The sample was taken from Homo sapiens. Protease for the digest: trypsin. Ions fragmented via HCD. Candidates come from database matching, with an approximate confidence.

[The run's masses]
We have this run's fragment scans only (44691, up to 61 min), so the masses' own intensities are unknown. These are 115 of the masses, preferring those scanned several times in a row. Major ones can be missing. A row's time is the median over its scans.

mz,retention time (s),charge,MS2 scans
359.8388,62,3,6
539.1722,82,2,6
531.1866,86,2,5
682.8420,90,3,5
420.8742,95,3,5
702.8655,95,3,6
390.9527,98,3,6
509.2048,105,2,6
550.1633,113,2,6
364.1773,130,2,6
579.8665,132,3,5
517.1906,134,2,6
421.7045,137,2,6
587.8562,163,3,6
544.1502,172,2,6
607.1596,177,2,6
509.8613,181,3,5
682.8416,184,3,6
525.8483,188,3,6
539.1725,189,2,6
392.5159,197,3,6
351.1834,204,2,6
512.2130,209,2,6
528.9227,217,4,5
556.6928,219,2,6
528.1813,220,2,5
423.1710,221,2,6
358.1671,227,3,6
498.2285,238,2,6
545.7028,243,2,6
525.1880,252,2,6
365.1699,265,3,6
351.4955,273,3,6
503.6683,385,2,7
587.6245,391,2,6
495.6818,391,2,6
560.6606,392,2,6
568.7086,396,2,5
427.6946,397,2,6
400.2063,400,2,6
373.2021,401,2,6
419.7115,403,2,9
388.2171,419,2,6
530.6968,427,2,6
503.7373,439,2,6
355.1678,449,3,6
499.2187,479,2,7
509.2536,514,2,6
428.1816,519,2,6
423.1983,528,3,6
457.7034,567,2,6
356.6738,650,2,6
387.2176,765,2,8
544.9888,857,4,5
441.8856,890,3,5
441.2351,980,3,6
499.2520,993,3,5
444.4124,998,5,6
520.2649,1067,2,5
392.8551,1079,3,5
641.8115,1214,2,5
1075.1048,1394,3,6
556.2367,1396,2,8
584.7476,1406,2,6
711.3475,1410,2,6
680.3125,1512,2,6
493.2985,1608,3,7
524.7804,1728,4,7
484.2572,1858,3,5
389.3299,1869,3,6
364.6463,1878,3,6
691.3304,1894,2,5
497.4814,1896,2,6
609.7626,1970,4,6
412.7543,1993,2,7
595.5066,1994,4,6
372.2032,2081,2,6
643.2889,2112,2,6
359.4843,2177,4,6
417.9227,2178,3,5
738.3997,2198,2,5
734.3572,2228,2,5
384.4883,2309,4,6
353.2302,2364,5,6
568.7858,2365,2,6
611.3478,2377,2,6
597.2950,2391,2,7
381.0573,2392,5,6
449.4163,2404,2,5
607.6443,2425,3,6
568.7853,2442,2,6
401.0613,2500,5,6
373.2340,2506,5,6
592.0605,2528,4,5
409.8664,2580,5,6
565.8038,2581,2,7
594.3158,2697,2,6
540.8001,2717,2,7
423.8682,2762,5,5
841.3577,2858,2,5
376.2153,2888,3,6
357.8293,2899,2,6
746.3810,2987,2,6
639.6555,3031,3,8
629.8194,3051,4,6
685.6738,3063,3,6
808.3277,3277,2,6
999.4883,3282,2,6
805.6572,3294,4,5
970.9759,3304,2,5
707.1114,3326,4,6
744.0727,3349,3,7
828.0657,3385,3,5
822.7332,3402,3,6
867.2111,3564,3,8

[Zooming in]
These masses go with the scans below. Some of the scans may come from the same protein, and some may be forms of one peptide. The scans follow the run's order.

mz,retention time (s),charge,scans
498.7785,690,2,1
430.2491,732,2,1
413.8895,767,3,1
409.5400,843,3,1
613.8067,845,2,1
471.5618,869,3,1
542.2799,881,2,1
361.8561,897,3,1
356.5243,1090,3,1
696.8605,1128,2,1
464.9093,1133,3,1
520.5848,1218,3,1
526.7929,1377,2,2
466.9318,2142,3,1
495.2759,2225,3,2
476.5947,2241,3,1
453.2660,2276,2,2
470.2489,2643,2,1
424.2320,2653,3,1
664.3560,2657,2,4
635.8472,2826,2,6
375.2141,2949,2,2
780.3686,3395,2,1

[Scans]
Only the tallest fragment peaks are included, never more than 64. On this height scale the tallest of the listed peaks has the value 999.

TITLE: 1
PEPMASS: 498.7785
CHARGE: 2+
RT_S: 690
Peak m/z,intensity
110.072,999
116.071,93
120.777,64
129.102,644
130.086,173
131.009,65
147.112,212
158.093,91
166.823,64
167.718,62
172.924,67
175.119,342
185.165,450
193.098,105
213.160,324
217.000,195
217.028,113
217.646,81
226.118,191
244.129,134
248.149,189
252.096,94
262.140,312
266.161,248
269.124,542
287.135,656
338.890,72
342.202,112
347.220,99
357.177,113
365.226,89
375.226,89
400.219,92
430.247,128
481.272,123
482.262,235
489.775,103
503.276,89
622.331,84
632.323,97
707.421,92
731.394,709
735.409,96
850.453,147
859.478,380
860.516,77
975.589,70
Labelled peaks: 147.112 (y1+ +K) | 262.140 (y2+ +D) | 375.226 (y3+ +L) | 503.276 (y4+ +Q) | 632.323 (y5+ +E) | 731.394 (y6+ +V) | 859.478 (y7+ +K) | 430.247 (y7++) | 266.161 (b2+ +HK) | 365.226 (b3+ +V) | 622.331 (b5+ +EQ) | 735.409 (b6+ +L) | 850.453 (b7+ +D) | 129.102 (y1-H2O+) | 130.086 (y1-NH3+) | 244.129 (y2-H2O+) | 248.149 (b2-H2O+) | 347.220 (b3-H2O+) | 707.421 (a6+) | 489.775 (precursor-H2O++) | 357.177 (int VEQ) | 110.072 (immonium H)
Potential peptides:
#1 HKVEQLDK - confident, 99%
Protein: Adenylosuccinate lyase (ADSL, P30566)

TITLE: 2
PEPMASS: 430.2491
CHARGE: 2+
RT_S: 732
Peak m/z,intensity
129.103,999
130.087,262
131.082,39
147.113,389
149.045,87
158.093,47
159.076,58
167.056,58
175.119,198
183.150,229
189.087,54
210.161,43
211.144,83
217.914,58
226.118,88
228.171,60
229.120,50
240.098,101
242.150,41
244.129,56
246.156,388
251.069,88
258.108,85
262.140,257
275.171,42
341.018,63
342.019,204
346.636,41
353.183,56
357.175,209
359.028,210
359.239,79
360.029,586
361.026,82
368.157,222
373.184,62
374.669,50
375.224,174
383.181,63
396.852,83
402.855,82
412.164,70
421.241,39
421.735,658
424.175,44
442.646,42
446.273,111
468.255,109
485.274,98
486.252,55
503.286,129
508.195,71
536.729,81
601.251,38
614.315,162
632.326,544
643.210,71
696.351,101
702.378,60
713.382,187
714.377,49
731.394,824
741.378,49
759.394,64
Compared with scan 1, the neutral mass is about 137.06 Da lighter. The peaks in common include that scan's y1+, y2+, y3+, y4+, y5+ and y6+. Shifted by that mass: scan 1's b3+ to 228.171 (b2+ here), b5+ to 485.274 (b4+ here), b7+ to 713.382 (b6+ here).
Labelled peaks: 147.113 (y1+ +K) | 262.140 (y2+ +D) | 375.224 (y3+ +L) | 503.286 (y4+ +Q) | 632.326 (y5+ +E) | 731.394 (y6+ +V) | 228.171 (b2+ +KV) | 485.274 (b4+ +EQ) | 713.382 (b6+ +LD) | 129.103 (y1-H2O+) | 130.087 (y1-NH3+) | 244.129 (y2-H2O+) | 486.252 (y4-NH3+) | 614.315 (y5-H2O+) | 210.161 (b2-H2O+) | 211.144 (b2-NH3+) | 696.351 (b6-NH3+) | 421.241 (precursor-H2O++) | 421.735 (precursor-NH3++) | 229.120 (int VE) | 240.098 (int EQ-H2O) | 242.150 (int QL) | 258.108 (int EQ) | 357.175 (int VEQ)
Potential peptides:
#1 KVEQLDK - confident, 99%
Protein: Adenylosuccinate lyase (ADSL, P30566)

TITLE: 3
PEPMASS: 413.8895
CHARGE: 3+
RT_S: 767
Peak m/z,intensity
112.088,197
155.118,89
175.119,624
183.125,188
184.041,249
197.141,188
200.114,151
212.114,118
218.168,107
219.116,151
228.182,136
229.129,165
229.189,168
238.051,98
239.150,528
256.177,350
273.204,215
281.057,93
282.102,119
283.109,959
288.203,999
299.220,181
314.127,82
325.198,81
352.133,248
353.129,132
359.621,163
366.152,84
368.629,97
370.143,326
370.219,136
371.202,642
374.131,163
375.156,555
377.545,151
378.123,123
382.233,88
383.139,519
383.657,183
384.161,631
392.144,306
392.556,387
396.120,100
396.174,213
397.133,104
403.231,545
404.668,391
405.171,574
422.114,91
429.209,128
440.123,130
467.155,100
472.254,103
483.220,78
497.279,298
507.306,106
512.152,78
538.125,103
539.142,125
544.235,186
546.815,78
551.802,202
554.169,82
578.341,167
Labelled peaks: 175.119 (y1+ +R) | 507.306 (y4+ +GFK) | 578.341 (y5+ +A) | 382.233 (y6++ +K(cam)) | 497.279 (y8++ +TE) | 546.815 (y9++ +V) | 219.116 (a2+) | 392.556 (precursor-CH4SO+++) | 112.088 (immonium R-NH3)
Potential peptides:
#1 M(ox)VTEK(cam)AGFKR - doubtful, 35%
#2 another sequence or form - leaning, 65%
Protein: Adenylosuccinate lyase (ADSL, P30566), if the peptide is right

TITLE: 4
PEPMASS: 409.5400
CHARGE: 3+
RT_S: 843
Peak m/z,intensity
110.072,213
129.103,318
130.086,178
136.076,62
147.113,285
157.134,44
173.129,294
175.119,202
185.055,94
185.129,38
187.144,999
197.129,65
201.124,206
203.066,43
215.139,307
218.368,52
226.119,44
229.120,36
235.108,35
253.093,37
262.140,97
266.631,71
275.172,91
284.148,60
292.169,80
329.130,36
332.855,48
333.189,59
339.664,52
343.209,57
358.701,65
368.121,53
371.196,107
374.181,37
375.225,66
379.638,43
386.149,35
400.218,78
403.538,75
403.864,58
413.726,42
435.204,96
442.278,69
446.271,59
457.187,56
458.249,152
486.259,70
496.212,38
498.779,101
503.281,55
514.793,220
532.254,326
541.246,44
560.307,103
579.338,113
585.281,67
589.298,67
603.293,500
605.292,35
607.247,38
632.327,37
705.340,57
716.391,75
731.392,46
Compared with scan 1, the neutral mass is about 230.06 Da heavier. Recurring here: scan 1's y1+, y2+, y3+, y4+, y5+ and y6+. Shifted by that mass: that scan's b2+ to 496.212 (b4+ here).
Labelled peaks: 147.113 (y1+ +K) | 262.140 (y2+ +D) | 375.225 (y3+ +L) | 503.281 (y4+ +Q) | 632.327 (y5+ +E) | 731.392 (y6+ +V) | 498.779 (y8++ +HK) | 332.855 (y8+++) | 371.196 (y9+++ +D) | 368.121 (b3+ +DDH) | 496.212 (b4+ +K) | 129.103 (y1-H2O+) | 130.086 (y1-NH3+) | 486.259 (y4-NH3+) | 203.066 (a2+) | 403.538 (precursor-H2O+++) | 403.864 (precursor-NH3+++) | 110.072 (immonium H) | 333.189 (y8+++ isotope)
Potential peptides:
#1 DDHKVEQLDK - confident, 99%
Protein: Adenylosuccinate lyase (ADSL, P30566)

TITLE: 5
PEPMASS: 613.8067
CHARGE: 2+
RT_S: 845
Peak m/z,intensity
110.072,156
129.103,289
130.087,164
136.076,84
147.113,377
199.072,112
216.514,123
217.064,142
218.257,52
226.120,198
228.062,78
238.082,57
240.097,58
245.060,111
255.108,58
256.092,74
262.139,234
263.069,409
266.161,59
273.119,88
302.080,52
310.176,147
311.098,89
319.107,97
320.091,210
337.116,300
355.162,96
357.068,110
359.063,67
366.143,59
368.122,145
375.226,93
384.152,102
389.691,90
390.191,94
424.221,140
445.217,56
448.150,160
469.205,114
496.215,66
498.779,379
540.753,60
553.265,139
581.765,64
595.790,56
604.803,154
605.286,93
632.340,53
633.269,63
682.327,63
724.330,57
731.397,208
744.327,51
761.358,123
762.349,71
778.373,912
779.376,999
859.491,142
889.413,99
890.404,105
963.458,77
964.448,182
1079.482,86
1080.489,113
Same neutral mass as scan 4, at another charge and at about the same time. The peaks in common include scan 4's b3+, b4+, y1+, y2+, y3+, y6+ and y8++.
Labelled peaks: 147.113 (y1+ +K) | 262.139 (y2+ +D) | 375.226 (y3+ +L) | 731.397 (y6+ +VEQ) | 859.491 (y7+ +K) | 498.779 (y8++ +H) | 368.122 (b3+ +DDH) | 496.215 (b4+ +K) | 724.330 (b6+ +VE) | 540.753 (b9++ +QLD) | 129.103 (y1-H2O+) | 130.087 (y1-NH3+) | 604.803 (precursor-H2O++) | 110.072 (immonium H)
Potential peptides:
#1 DDHKVEQLDK - confident, 99%
Protein: Adenylosuccinate lyase (ADSL, P30566)

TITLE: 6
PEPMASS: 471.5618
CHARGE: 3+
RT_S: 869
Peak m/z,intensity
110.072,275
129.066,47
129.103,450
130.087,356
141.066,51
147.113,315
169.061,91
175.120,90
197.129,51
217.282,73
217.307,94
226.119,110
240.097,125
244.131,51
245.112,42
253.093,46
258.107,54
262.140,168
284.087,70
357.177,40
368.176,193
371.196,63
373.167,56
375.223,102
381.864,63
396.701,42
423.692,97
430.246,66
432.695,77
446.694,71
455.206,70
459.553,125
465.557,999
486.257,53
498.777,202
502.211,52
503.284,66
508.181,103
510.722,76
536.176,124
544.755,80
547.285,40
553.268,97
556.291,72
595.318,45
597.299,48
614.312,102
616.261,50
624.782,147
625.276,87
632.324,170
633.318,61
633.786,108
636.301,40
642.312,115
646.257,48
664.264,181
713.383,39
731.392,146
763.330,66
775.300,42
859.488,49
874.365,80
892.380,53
Against scan 5, this peptide measures about 186.06 Da heavier. Shared peaks include scan 5's y1+, y2+, y3+, y6+, y7+ and y8++. Moved by the same mass, divided by the ion's charge: scan 5's b9++ to 633.786 (b11++ here).
Labelled peaks: 147.113 (y1+ +K) | 262.140 (y2+ +D) | 375.223 (y3+ +L) | 503.284 (y4+ +Q) | 632.324 (y5+ +E) | 731.392 (y6+ +V) | 859.488 (y7+ +K) | 430.246 (y7++) | 498.777 (y8++ +H) | 556.291 (y9++ +D) | 371.196 (y9+++) | 642.312 (y11++ +GD) | 633.786 (b11++) | 129.103 (y1-H2O+) | 130.087 (y1-NH3+) | 244.131 (y2-H2O+) | 245.112 (y2-NH3+) | 486.257 (y4-NH3+) | 614.312 (y5-H2O+) | 713.383 (y6-H2O+) | 547.285 (y9-H2O++) | 169.061 (b2-H2O+) | 284.087 (b3-H2O+) | 536.176 (b5-H2O+) | 664.264 (b6-H2O+) | 763.330 (b7-H2O+) | 892.380 (b8-H2O+) | 446.694 (b8-H2O++) | 510.722 (b9-H2O++) | 624.782 (b11-H2O++) | 625.276 (b11-NH3++) | 465.557 (precursor-H2O+++) | 240.097 (int EQ-H2O) | 253.093 (int DH) | 258.107 (int EQ) | 357.177 (int VEQ) | 110.072 (immonium H)
Potential peptides:
#1 EGDDHKVEQLDK - confident, 99%
Protein: Adenylosuccinate lyase (ADSL, P30566)

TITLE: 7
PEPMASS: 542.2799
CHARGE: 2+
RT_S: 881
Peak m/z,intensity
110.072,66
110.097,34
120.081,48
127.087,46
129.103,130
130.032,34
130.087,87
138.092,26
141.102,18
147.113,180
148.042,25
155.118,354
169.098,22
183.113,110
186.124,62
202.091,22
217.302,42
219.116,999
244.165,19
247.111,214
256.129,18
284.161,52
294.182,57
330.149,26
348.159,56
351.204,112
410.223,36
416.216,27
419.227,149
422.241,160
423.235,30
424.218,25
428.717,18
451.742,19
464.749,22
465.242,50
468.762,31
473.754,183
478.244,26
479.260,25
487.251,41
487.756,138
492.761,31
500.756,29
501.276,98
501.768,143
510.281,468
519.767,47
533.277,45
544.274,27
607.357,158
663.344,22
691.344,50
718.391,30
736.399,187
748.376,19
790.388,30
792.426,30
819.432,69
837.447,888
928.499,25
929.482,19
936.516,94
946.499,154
Labelled peaks: 147.113 (y1+ +K) | 294.182 (y2+ +F) | 351.204 (y3+ +G) | 422.241 (y4+ +A) | 607.357 (y5+ +K(cam)) | 736.399 (y6+ +E) | 837.447 (y7+ +T) | 419.227 (y7++) | 936.516 (y8+ +V) | 468.762 (y8++) | 247.111 (b2+ +M(ox)V) | 348.159 (b3+ +T) | 129.103 (y1-H2O+) | 130.087 (y1-NH3+) | 718.391 (y6-H2O+) | 819.432 (y7-H2O+) | 410.223 (y7-H2O++) | 183.113 (b2-CH4SO+) | 284.161 (b3-CH4SO+) | 330.149 (b3-H2O+) | 219.116 (a2+) | 510.281 (precursor-CH4SO++) | 533.277 (precursor-H2O++) | 416.216 (int TEK(cam)) | 487.251 (int TEK(cam)A) | 120.081 (immonium F)
Potential peptides:
#1 M(ox)VTEK(cam)AGFK - leaning, 75%
#2 another sequence or form - doubtful, 25%
Protein: Adenylosuccinate lyase (ADSL, P30566), if the peptide is right

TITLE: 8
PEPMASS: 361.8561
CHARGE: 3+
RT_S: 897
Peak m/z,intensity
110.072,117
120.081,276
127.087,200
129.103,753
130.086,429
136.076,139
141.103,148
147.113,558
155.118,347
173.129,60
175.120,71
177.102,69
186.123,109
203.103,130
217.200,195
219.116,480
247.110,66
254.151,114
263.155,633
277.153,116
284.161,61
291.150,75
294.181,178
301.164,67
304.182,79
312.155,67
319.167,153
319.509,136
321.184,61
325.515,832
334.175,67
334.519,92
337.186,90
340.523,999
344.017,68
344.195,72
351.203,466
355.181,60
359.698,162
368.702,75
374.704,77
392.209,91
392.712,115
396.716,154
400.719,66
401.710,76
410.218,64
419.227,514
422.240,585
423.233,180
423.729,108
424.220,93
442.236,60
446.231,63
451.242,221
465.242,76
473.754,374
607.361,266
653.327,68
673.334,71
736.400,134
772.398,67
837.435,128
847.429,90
Labelled peaks: 147.113 (y1+ +K) | 294.181 (y2+ +F) | 351.203 (y3+ +G) | 422.240 (y4+ +A) | 607.361 (y5+ +K(cam)) | 304.182 (y5++) | 736.400 (y6+ +E) | 368.702 (y6++) | 419.227 (y7++ +T) | 247.110 (b2+ +M(ox)V) | 129.103 (y1-H2O+) | 130.086 (y1-NH3+) | 277.153 (y2-NH3+) | 334.175 (y3-NH3+) | 359.698 (y6-H2O++) | 410.218 (y7-H2O++) | 284.161 (b3-CH4SO+) | 219.116 (a2+) | 340.523 (precursor-CH4SO+++) | 120.081 (immonium F)
Potential peptides:
#1 M(ox)VTEK(cam)AGFK - fairly confident, 90%
Protein: Adenylosuccinate lyase (ADSL, P30566)

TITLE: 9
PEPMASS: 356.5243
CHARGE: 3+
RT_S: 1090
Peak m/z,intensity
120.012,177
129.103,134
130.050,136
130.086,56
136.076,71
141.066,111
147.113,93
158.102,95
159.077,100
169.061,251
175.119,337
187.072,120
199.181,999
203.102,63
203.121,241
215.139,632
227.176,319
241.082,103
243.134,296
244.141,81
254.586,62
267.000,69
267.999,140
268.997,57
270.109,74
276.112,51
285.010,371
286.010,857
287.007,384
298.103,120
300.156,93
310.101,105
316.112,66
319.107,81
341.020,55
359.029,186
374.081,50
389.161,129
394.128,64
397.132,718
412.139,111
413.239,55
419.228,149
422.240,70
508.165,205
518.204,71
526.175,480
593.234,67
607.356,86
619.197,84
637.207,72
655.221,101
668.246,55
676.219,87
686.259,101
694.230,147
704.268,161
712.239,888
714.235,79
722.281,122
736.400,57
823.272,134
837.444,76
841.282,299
Labelled peaks: 147.113 (y1+ +K) | 422.240 (y4+ +AGF) | 607.356 (y5+ +K(cam)) | 736.400 (y6+ +E) | 837.444 (y7+ +T) | 419.228 (y7++) | 129.103 (y1-H2O+) | 130.086 (y1-NH3+) | 203.121 (a2+)
Potential peptides:
#1 MVTEK(cam)AGFK - tentative, 40%
#2 another sequence or form - tentative, 60%
Protein: Adenylosuccinate lyase (ADSL, P30566), if the peptide is right

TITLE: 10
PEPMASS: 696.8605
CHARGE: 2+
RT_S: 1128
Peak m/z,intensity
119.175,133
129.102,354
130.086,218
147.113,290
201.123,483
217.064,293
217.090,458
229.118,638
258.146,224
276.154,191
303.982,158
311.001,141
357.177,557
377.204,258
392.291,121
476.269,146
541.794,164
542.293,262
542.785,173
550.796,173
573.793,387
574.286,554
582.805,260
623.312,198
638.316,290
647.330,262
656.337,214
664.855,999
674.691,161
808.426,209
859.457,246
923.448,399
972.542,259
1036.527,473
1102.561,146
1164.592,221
Labelled peaks: 147.113 (y1+ +K) | 276.154 (y2+ +E) | 377.204 (y3+ +T) | 476.269 (y4+ +V) | 623.312 (y5+ +M(ox)) | 808.426 (y6+ +K(cam)) | 923.448 (y7+ +D) | 1036.527 (y8+ +L) | 1164.592 (y9+ +Q) | 582.805 (y9++) | 647.330 (y10++ +E) | 229.118 (b2+ +VE) | 357.177 (b3+ +Q) | 129.102 (y1-H2O+) | 130.086 (y1-NH3+) | 258.146 (y2-H2O+) | 859.457 (y7-CH4SO+) | 972.542 (y8-CH4SO+) | 550.796 (y9-CH4SO++) | 573.793 (y9-H2O++) | 574.286 (y9-NH3++) | 638.316 (y10-H2O++) | 201.123 (a2+) | 664.855 (precursor-CH4SO++) | 542.293 (int QLDK(cam))
Potential peptides:
#1 VEQLDK(cam)M(ox)VTEK - leaning, 75%
#2 another sequence or form - doubtful, 25%
Protein: Adenylosuccinate lyase (ADSL, P30566), if the peptide is right

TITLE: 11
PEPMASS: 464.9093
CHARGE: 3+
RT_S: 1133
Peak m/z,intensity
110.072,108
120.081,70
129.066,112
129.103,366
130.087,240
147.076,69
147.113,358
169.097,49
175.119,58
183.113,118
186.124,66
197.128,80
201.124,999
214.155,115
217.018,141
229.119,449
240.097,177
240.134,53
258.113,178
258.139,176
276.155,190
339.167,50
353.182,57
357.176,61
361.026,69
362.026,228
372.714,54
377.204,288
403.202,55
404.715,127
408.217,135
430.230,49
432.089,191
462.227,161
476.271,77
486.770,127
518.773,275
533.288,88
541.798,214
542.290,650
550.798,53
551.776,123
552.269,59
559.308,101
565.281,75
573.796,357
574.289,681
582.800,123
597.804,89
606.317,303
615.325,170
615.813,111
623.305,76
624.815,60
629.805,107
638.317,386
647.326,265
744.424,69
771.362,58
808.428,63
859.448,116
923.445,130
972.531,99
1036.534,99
Labelled peaks: 147.113 (y1+ +K) | 276.155 (y2+ +E) | 377.204 (y3+ +T) | 476.271 (y4+ +V) | 623.305 (y5+ +M(ox)) | 808.428 (y6+ +K(cam)) | 404.715 (y6++) | 923.445 (y7+ +D) | 462.227 (y7++) | 1036.534 (y8+ +L) | 518.773 (y8++) | 582.800 (y9++ +Q) | 647.326 (y10++ +E) | 229.119 (b2+ +VE) | 357.176 (b3+ +Q) | 129.103 (y1-H2O+) | 130.087 (y1-NH3+) | 559.308 (y5-CH4SO+) | 744.424 (y6-CH4SO+) | 372.714 (y6-CH4SO++) | 859.448 (y7-CH4SO+) | 430.230 (y7-CH4SO++) | 972.531 (y8-CH4SO+) | 486.770 (y8-CH4SO++) | 550.798 (y9-CH4SO++) | 573.796 (y9-H2O++) | 574.289 (y9-NH3++) | 615.325 (y10-CH4SO++) | 638.317 (y10-H2O++) | 339.167 (b3-H2O+) | 201.124 (a2+) | 542.290 (int QLDK(cam))
Potential peptides:
#1 VEQLDK(cam)M(ox)VTEK - fairly confident, 90%
Protein: Adenylosuccinate lyase (ADSL, P30566)

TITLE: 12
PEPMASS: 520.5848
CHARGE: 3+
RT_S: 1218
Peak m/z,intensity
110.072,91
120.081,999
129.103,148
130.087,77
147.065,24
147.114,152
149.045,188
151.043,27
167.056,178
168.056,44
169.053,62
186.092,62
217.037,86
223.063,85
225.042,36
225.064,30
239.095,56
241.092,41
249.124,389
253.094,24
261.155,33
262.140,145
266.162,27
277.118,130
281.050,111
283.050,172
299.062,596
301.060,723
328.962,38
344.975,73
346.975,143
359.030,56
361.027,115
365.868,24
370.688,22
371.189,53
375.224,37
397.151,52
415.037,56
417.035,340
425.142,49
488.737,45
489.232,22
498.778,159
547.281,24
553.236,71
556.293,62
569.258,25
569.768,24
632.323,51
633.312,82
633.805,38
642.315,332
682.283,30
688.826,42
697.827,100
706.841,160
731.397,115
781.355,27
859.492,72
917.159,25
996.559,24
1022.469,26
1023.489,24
Relative to scan 6, this peptide measures about 147.07 Da heavier. Shared peaks include that scan's y2+, y3+, y5+, y6+, y7+, y8++, y9++ and y11++.
Labelled peaks: 147.114 (y1+ +K) | 262.140 (y2+ +D) | 375.224 (y3+ +L) | 632.323 (y5+ +EQ) | 731.397 (y6+ +V) | 859.492 (y7+ +K) | 996.559 (y8+ +H) | 498.778 (y8++) | 556.293 (y9++ +D) | 642.315 (y11++ +GD) | 706.841 (y12++ +E) | 277.118 (b2+ +FE) | 129.103 (y1-H2O+) | 130.087 (y1-NH3+) | 547.281 (y9-H2O++) | 633.312 (y11-H2O++) | 633.805 (y11-NH3++) | 697.827 (y12-H2O++) | 249.124 (a2+) | 253.094 (int DH) | 266.162 (int HK) | 425.142 (int GDDH) | 110.072 (immonium H) | 120.081 (immonium F)
Potential peptides:
#1 FEGDDHKVEQLDK - confident, 99%
Protein: Adenylosuccinate lyase (ADSL, P30566)

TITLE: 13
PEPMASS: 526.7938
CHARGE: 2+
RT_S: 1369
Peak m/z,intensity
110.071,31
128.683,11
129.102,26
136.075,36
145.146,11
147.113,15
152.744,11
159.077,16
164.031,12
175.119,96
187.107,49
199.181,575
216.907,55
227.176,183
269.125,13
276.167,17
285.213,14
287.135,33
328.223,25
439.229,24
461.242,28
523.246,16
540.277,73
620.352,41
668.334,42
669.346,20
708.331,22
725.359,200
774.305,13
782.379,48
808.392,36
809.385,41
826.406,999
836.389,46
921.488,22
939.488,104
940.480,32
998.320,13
Labelled peaks: 175.119 (y1+ +R) | 276.167 (y2+ +T) | 439.229 (y3+ +Y) | 540.277 (y4+ +T) | 668.334 (y5+ +Q) | 725.359 (y6+ +G) | 826.406 (y7+ +T) | 939.488 (y8+ +I) | 227.176 (b2+ +II) | 328.223 (b3+ +T) | 523.246 (y4-NH3+) | 708.331 (y6-NH3+) | 808.392 (y7-H2O+) | 809.385 (y7-NH3+) | 461.242 (y8-H2O++) | 199.181 (a2+) | 159.077 (int TG) | 269.125 (int TGQ-H2O) | 287.135 (int TGQ) | 136.075 (immonium Y)
Potential peptides:
#1 IITGQTYTR - confident, 99%
Protein: Adenylosuccinate lyase (ADSL, P30566)

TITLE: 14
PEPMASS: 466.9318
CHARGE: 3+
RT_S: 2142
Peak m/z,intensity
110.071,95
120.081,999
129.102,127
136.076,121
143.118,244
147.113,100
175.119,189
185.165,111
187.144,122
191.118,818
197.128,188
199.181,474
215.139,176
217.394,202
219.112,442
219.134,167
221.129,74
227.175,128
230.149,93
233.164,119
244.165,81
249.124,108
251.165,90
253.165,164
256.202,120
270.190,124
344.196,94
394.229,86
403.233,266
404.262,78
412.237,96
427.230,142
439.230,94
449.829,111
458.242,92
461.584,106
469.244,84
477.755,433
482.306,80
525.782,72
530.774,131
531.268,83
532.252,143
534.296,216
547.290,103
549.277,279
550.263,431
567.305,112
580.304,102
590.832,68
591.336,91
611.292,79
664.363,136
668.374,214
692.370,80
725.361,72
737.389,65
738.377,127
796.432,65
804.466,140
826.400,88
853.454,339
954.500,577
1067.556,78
Labelled peaks: 147.113 (y1+ +K) | 404.262 (y3+ +TR) | 668.374 (y5+ +TY) | 796.432 (y6+ +Q) | 853.454 (y7+ +G) | 427.230 (y7++) | 954.500 (y8+ +T) | 477.755 (y8++) | 534.296 (y9++ +I) | 590.832 (y10++ +I) | 394.229 (y10+++) | 219.112 (b2+ +AF) | 129.102 (y1-H2O+) | 469.244 (y8-NH3++) | 525.782 (y9-NH3++) | 191.118 (a2+) | 187.144 (int IT-CO) | 197.128 (int IT-H2O) | 199.181 (int II-CO) | 215.139 (int IT) | 227.175 (int II) | 120.081 (immonium F) | 136.076 (immonium Y) | 591.336 (y10++ isotope)
Potential peptides:
#1 AFIITGQTYTRK - confident, 99%
Protein: Adenylosuccinate lyase (ADSL, P30566)

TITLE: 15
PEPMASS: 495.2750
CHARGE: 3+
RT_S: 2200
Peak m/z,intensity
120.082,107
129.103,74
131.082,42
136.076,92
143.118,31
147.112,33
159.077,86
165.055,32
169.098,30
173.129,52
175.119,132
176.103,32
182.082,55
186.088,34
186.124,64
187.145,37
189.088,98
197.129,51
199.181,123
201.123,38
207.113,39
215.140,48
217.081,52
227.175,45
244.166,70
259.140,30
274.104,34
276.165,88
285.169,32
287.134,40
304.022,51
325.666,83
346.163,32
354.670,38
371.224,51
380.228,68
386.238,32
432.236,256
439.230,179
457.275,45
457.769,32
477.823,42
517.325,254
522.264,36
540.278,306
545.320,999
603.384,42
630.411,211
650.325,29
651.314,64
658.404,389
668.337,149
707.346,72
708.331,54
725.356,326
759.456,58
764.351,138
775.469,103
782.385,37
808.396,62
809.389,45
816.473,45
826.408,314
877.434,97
Relative to scan 13, the neutral mass is about 431.23 Da heavier. Recurring here: that scan's y1+, y2+, y3+, y4+, y5+, y6+ and y7+. Moved by the same mass: scan 13's b2+ to 658.404 (b5+ here), b3+ to 759.456 (b6+ here).
Labelled peaks: 175.119 (y1+ +R) | 276.165 (y2+ +T) | 439.230 (y3+ +Y) | 540.278 (y4+ +T) | 668.337 (y5+ +Q) | 725.356 (y6+ +G) | 826.408 (y7+ +T) | 285.169 (b2+ +(cam)-RA) | 432.236 (b3+ +F) | 545.320 (b4+ +I) | 658.404 (b5+ +I) | 759.456 (b6+ +T) | 380.228 (b6++) | 816.473 (b7+ +G) | 259.140 (y2-NH3+) | 522.264 (y4-H2O+) | 650.325 (y5-H2O+) | 651.314 (y5-NH3+) | 325.666 (y5-H2O++) | 707.346 (y6-H2O+) | 708.331 (y6-NH3+) | 354.670 (y6-NH3++) | 808.396 (y7-H2O+) | 371.224 (b6-H2O++) | 517.325 (a4+) | 630.411 (a5+) | 131.082 (int TG-CO) | 159.077 (int TG) | 186.088 (int GQ) | 187.145 (int IT-CO) | 197.129 (int IT-H2O) | 199.181 (int II-CO) | 215.140 (int IT) | 227.175 (int II) | 287.134 (int TGQ) | 120.082 (immonium F) | 136.076 (immonium Y)
Potential peptides:
#1 (cam)-RAFIITGQTYTR - leaning, 70%
#2 another sequence or form - doubtful, 30%
Protein: Adenylosuccinate lyase (ADSL, P30566), if the peptide is right

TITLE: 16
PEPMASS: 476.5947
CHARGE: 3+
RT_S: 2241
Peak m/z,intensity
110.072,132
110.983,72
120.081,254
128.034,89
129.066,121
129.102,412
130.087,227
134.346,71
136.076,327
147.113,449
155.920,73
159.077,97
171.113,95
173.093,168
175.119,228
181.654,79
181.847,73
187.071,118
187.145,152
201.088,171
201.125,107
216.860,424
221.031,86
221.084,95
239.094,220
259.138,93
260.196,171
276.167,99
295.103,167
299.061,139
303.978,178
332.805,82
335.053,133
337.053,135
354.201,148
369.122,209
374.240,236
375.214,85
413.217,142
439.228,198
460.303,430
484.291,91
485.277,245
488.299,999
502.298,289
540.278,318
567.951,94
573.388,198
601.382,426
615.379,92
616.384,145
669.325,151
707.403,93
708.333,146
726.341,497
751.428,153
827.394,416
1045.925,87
Against scan 13, this peptide measures about 375.19 Da heavier. Shared peaks include that scan's y1+, y2+, y3+ and y4+.
Labelled peaks: 175.119 (y1+ +R) | 276.167 (y2+ +T) | 439.228 (y3+ +Y) | 540.278 (y4+ +T) | 669.325 (y5+ +Q(deam)) | 726.341 (y6+ +G) | 827.394 (y7+ +T) | 375.214 (b3+ +RAF) | 488.299 (b4+ +I) | 601.382 (b5+ +I) | 259.138 (y2-NH3+) | 708.333 (y6-H2O+) | 460.303 (a4+) | 573.388 (a5+) | 120.081 (immonium F) | 136.076 (immonium Y)
Potential peptides:
#1 RAFIITGQ(deam)TYTR - confident, 99%
Protein: Adenylosuccinate lyase (ADSL, P30566)

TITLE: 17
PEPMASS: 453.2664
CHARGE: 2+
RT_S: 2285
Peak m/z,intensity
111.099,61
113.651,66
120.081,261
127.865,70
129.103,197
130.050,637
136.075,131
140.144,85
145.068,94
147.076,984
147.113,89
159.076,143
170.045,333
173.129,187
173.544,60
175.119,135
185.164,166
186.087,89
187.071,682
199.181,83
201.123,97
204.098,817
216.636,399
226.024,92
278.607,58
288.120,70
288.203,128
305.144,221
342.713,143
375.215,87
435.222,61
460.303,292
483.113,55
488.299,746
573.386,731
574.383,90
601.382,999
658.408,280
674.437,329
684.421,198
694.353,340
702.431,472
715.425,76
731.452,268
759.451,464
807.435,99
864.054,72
Relative to scan 16, the neutral mass is about 522.24 Da lighter. The peaks in common include that scan's b3+, b4+ and b5+. Shifted by that mass: that scan's y5+ to 147.076 (y1+ here), y6+ to 204.098 (y2+ here), y7+ to 305.144 (y3+ here).
Labelled peaks: 147.076 (y1+ +Q) | 204.098 (y2+ +G) | 305.144 (y3+ +T) | 375.215 (b3+ +RAF) | 488.299 (b4+ +I) | 601.382 (b5+ +I) | 702.431 (b6+ +T) | 759.451 (b7+ +G) | 130.050 (y1-NH3+) | 186.087 (y2-H2O+) | 187.071 (y2-NH3+) | 288.120 (y3-NH3+) | 684.421 (b6-H2O+) | 342.713 (b6-H2O++) | 460.303 (a4+) | 573.386 (a5+) | 674.437 (a6+) | 731.452 (a7+) | 159.076 (int TG) | 120.081 (immonium F)
Potential peptides:
#1 RAFIITGQ - confident, 99%
Protein: Adenylosuccinate lyase (ADSL, P30566)

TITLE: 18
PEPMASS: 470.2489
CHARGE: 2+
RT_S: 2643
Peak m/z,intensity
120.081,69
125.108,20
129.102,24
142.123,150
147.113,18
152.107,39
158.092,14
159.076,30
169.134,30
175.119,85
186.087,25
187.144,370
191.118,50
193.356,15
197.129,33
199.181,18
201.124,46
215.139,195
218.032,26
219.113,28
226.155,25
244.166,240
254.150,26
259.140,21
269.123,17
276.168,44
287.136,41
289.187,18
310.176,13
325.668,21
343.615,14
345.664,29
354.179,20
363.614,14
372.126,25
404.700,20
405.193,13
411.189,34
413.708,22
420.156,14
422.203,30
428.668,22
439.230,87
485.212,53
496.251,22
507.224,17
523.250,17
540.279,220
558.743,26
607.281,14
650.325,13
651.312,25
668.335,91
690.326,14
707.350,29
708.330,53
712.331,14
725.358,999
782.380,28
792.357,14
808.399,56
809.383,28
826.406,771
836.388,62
Relative to scan 13, this peptide measures about 113.09 Da lighter. Recurring here: that scan's y1+, y2+, y3+, y4+, y5+, y6+ and y7+. Shifted by that mass: scan 13's b3+ to 215.139 (b2+ here).
Labelled peaks: 175.119 (y1+ +R) | 276.168 (y2+ +T) | 439.230 (y3+ +Y) | 540.279 (y4+ +T) | 668.335 (y5+ +Q) | 725.358 (y6+ +G) | 826.406 (y7+ +T) | 413.708 (y7++) | 215.139 (b2+ +IT) | 158.092 (y1-NH3+) | 259.140 (y2-NH3+) | 422.203 (y3-NH3+) | 523.250 (y4-NH3+) | 650.325 (y5-H2O+) | 651.312 (y5-NH3+) | 325.668 (y5-H2O++) | 707.350 (y6-H2O+) | 708.330 (y6-NH3+) | 354.179 (y6-H2O++) | 808.399 (y7-H2O+) | 809.383 (y7-NH3+) | 404.700 (y7-H2O++) | 405.193 (y7-NH3++) | 197.129 (b2-H2O+) | 254.150 (b3-H2O+) | 187.144 (a2+) | 244.166 (a3+) | 159.076 (int TG) | 186.087 (int GQ) | 269.123 (int TGQ-H2O) | 287.136 (int TGQ)
Potential peptides:
#1 ITGQTYTR - confident, 99%
Protein: Adenylosuccinate lyase (ADSL, P30566)

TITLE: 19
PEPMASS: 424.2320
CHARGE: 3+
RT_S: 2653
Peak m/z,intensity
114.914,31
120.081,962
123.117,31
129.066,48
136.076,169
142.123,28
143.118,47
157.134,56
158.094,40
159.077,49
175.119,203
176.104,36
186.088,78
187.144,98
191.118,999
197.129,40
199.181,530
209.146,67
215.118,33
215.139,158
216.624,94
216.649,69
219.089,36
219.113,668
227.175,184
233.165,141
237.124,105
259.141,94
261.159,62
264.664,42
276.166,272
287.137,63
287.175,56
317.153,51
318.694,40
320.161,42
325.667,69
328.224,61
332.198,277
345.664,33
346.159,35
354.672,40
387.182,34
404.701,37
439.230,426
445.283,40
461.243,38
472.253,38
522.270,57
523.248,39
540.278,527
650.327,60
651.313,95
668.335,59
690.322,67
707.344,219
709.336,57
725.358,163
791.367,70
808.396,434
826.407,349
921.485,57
Compared with scan 14, the neutral mass is about 128.10 Da lighter. Recurring here: that scan's b2+. Shifted by that mass: scan 14's y3+ to 276.166 (y2+ here), y5+ to 540.278 (y4+ here), y6+ to 668.335 (y5+ here), y7+ to 725.358 (y6+ here), y8+ to 826.407 (y7+ here).
Labelled peaks: 175.119 (y1+ +R) | 276.166 (y2+ +T) | 439.230 (y3+ +Y) | 540.278 (y4+ +T) | 668.335 (y5+ +Q) | 725.358 (y6+ +G) | 826.407 (y7+ +T) | 219.113 (b2+ +AF) | 332.198 (b3+ +I) | 445.283 (b4+ +I) | 158.094 (y1-NH3+) | 259.141 (y2-NH3+) | 522.270 (y4-H2O+) | 523.248 (y4-NH3+) | 650.327 (y5-H2O+) | 651.313 (y5-NH3+) | 325.667 (y5-H2O++) | 707.344 (y6-H2O+) | 354.672 (y6-NH3++) | 808.396 (y7-H2O+) | 404.701 (y7-H2O++) | 921.485 (y8-H2O+) | 461.243 (y8-H2O++) | 191.118 (a2+) | 159.077 (int TG) | 186.088 (int GQ) | 187.144 (int IT-CO) | 197.129 (int IT-H2O) | 199.181 (int II-CO) | 215.139 (int IT) | 227.175 (int II) | 233.165 (int FI-CO) | 261.159 (int FI) | 287.137 (int TGQ) | 328.224 (int IIT) | 120.081 (immonium F) | 136.076 (immonium Y)
Potential peptides:
#1 AFIITGQTYTR - confident, 99%
Protein: Adenylosuccinate lyase (ADSL, P30566)

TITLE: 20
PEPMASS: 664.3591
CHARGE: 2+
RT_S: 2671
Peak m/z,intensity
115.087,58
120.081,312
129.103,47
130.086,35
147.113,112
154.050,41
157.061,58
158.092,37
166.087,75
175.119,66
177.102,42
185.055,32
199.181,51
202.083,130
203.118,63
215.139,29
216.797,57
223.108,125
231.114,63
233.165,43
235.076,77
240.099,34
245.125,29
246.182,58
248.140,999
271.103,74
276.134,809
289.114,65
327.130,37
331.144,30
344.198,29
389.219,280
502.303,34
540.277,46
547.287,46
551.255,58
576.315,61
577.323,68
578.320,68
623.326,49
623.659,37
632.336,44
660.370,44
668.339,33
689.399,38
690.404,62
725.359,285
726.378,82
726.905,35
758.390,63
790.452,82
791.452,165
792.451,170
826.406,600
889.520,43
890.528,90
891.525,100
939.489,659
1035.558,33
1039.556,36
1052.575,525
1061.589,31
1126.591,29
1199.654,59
Against scan 19, the neutral mass is about 57.03 Da heavier. The peaks in common include scan 19's y1+, y4+, y5+, y6+ and y7+. Moved by the same mass: scan 19's b2+ to 276.134, b3+ to 389.219, b4+ to 502.303.
Labelled peaks: 175.119 (y1+ +R) | 540.277 (y4+ +TYT) | 668.339 (y5+ +Q) | 725.359 (y6+ +G) | 826.406 (y7+ +T) | 939.489 (y8+ +I) | 1052.575 (y9+ +I) | 1199.654 (y10+ +F) | 276.134 (b2+ +(cam)-AF) | 389.219 (b3+ +I) | 502.303 (b4+ +I) | 660.370 (b6+ +TG) | 158.092 (y1-NH3+) | 248.140 (a2+) | 215.139 (int IT) | 120.081 (immonium F)
Potential peptides:
#1 (cam)-AFIITGQTYTR - leaning, 80%
#2 another sequence or form - doubtful, 20%
Protein: Adenylosuccinate lyase (ADSL, P30566), if the peptide is right

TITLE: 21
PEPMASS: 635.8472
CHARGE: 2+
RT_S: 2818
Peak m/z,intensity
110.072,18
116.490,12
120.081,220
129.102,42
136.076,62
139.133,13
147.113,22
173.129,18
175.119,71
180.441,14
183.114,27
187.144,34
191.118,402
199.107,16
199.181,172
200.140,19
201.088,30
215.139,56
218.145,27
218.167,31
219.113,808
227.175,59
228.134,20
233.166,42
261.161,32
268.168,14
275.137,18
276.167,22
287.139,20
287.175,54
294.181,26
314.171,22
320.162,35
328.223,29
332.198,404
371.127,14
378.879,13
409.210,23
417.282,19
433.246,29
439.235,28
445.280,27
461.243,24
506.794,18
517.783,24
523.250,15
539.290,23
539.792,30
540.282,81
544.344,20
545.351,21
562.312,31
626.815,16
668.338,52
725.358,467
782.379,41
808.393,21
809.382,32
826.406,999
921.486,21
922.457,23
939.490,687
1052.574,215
The same neutral mass as scan 19, at another charge, but 3 min later. The peaks in common include that scan's b4+, y1+, y2+, y3+, y4+, y5+, y6+ and y7+.
Labelled peaks: 175.119 (y1+ +R) | 276.167 (y2+ +T) | 439.235 (y3+ +Y) | 540.282 (y4+ +T) | 668.338 (y5+ +Q) | 725.358 (y6+ +G) | 826.406 (y7+ +T) | 939.490 (y8+ +I) | 1052.574 (y9+ +I) | 219.113 (b2+ +AF) | 332.198 (b3+ +I) | 445.280 (b4+ +I) | 523.250 (y4-NH3+) | 808.393 (y7-H2O+) | 809.382 (y7-NH3+) | 921.486 (y8-H2O+) | 922.457 (y8-NH3+) | 461.243 (y8-H2O++) | 517.783 (y9-H2O++) | 191.118 (a2+) | 187.144 (int IT-CO) | 199.181 (int II-CO) | 215.139 (int IT) | 227.175 (int II) | 233.166 (int FI-CO) | 261.161 (int FI) | 328.223 (int IIT) | 120.081 (immonium F) | 136.076 (immonium Y)
Potential peptides:
#1 AFIITGQTYTR - confident, 99%
Protein: Adenylosuccinate lyase (ADSL, P30566)

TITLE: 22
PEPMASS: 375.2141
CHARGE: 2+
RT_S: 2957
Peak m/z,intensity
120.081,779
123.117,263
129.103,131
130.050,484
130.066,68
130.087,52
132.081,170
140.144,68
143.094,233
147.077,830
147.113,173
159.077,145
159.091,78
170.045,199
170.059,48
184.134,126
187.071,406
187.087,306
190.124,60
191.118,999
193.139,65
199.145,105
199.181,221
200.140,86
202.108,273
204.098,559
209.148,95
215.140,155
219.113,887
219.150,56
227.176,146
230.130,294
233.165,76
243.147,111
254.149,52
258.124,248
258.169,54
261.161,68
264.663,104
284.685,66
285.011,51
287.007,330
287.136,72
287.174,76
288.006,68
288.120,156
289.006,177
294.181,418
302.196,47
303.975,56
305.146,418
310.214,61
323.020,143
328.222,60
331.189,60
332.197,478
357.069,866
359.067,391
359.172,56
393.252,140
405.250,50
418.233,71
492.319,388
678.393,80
Relative to scan 17, the neutral mass is about 156.10 Da lighter. The peaks in common include scan 17's y1+, y2+ and y3+. Shifted by that mass: scan 17's b3+ to 219.113 (b2+ here), b4+ to 332.197 (b3+ here).
Labelled peaks: 147.077 (y1+ +Q) | 204.098 (y2+ +G) | 305.146 (y3+ +T) | 418.233 (y4+ +I) | 219.113 (b2+ +AF) | 332.197 (b3+ +I) | 130.050 (y1-NH3+) | 187.071 (y2-NH3+) | 287.136 (y3-H2O+) | 288.120 (y3-NH3+) | 191.118 (a2+) | 159.077 (int TG) | 199.181 (int II-CO) | 215.140 (int IT) | 227.176 (int II) | 233.165 (int FI-CO) | 261.161 (int FI) | 310.214 (int IIT-H2O) | 328.222 (int IIT) | 120.081 (immonium F)
Potential peptides:
#1 AFIITGQ - confident, 99%
Protein: Adenylosuccinate lyase (ADSL, P30566)

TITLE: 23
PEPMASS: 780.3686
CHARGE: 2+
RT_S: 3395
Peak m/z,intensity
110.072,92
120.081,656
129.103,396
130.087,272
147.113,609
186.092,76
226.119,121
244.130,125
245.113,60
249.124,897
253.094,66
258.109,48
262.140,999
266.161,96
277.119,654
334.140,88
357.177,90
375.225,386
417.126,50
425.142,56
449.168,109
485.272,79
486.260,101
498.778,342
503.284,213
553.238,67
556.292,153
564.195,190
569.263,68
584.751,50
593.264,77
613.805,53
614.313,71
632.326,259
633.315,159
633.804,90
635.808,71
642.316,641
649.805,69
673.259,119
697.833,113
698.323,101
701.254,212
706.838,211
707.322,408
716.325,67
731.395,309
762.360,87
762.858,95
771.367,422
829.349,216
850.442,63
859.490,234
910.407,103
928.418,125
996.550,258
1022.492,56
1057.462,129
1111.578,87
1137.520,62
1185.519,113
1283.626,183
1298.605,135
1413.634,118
Same neutral mass as scan 12, in a different charge state, but 36 min later. Recurring here: scan 12's y5+, y6+, y7+, y8+, y8++, y9++, y11++ and y12++.
Labelled peaks: 147.113 (y1+ +K) | 262.140 (y2+ +D) | 375.225 (y3+ +L) | 503.284 (y4+ +Q) | 632.326 (y5+ +E) | 731.395 (y6+ +V) | 859.490 (y7+ +K) | 996.550 (y8+ +H) | 498.778 (y8++) | 1111.578 (y9+ +D) | 556.292 (y9++) | 613.805 (y10++ +D) | 1283.626 (y11+ +G) | 642.316 (y11++) | 706.838 (y12++ +E) | 277.119 (b2+ +FE) | 334.140 (b3+ +G) | 449.168 (b4+ +D) | 564.195 (b5+ +D) | 701.254 (b6+ +H) | 829.349 (b7+ +K) | 928.418 (b8+ +V) | 1057.462 (b9+ +E) | 1185.519 (b10+ +Q) | 593.264 (b10++) | 1298.605 (b11+ +L) | 649.805 (b11++) | 1413.634 (b12+ +D) | 707.322 (b12++) | 129.103 (y1-H2O+) | 130.087 (y1-NH3+) | 244.130 (y2-H2O+) | 245.113 (y2-NH3+) | 485.272 (y4-H2O+) | 486.260 (y4-NH3+) | 614.313 (y5-H2O+) | 633.315 (y11-H2O++) | 633.804 (y11-NH3++) | 697.833 (y12-H2O++) | 910.407 (b8-H2O+) | 584.751 (b10-NH3++) | 249.124 (a2+) | 673.259 (a6+) | 771.367 (precursor-H2O++) | 253.094 (int DH) | 258.109 (int EQ) | 266.161 (int HK) | 357.177 (int VEQ) | 417.126 (int EGDD) | 425.142 (int GDDH) | 110.072 (immonium H) | 120.081 (immonium F)
Potential peptides:
#1 FEGDDHKVEQLDK - fairly confident, 90%
Protein: Adenylosuccinate lyase (ADSL, P30566)

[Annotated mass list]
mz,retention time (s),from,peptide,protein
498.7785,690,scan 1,HKVEQLDK,ADSL
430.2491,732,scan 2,KVEQLDK,ADSL
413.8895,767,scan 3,M(ox)VTEK(cam)AGFKR (only a guess),"ADSL, if the peptide is right"
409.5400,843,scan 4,DDHKVEQLDK,ADSL
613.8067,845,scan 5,DDHKVEQLDK,ADSL
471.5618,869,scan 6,EGDDHKVEQLDK,ADSL
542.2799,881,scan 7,M(ox)VTEK(cam)AGFK (uncertain),"ADSL, if the peptide is right"
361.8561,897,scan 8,M(ox)VTEK(cam)AGFK,ADSL
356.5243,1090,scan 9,MVTEK(cam)AGFK (only a guess),"ADSL, if the peptide is right"
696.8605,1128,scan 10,VEQLDK(cam)M(ox)VTEK (uncertain),"ADSL, if the peptide is right"
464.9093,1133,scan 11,VEQLDK(cam)M(ox)VTEK,ADSL
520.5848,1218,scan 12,FEGDDHKVEQLDK,ADSL
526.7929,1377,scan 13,IITGQTYTR,ADSL
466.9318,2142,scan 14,AFIITGQTYTRK,ADSL
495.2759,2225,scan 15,(cam)-RAFIITGQTYTR (uncertain),"ADSL, if the peptide is right"
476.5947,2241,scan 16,RAFIITGQ(deam)TYTR,ADSL
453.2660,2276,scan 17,RAFIITGQ,ADSL
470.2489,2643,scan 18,ITGQTYTR,ADSL
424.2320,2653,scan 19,AFIITGQTYTR,ADSL
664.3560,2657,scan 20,(cam)-AFIITGQTYTR (uncertain),"ADSL, if the peptide is right"
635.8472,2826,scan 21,AFIITGQTYTR,ADSL
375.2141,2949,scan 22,AFIITGQ,ADSL
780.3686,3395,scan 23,FEGDDHKVEQLDK,ADSL

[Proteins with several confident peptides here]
- Scans 1, 2, 4, 5, 6, 8, 11, 12, 13, 14, 16, 17, 18, 19, 21, 22 and 23: 14 peptides of Adenylosuccinate lyase (ADSL, P30566). These scans cover residues 212-246 of its 484 residues. Scans 3, 7, 9, 10, 15 and 20 may belong here too.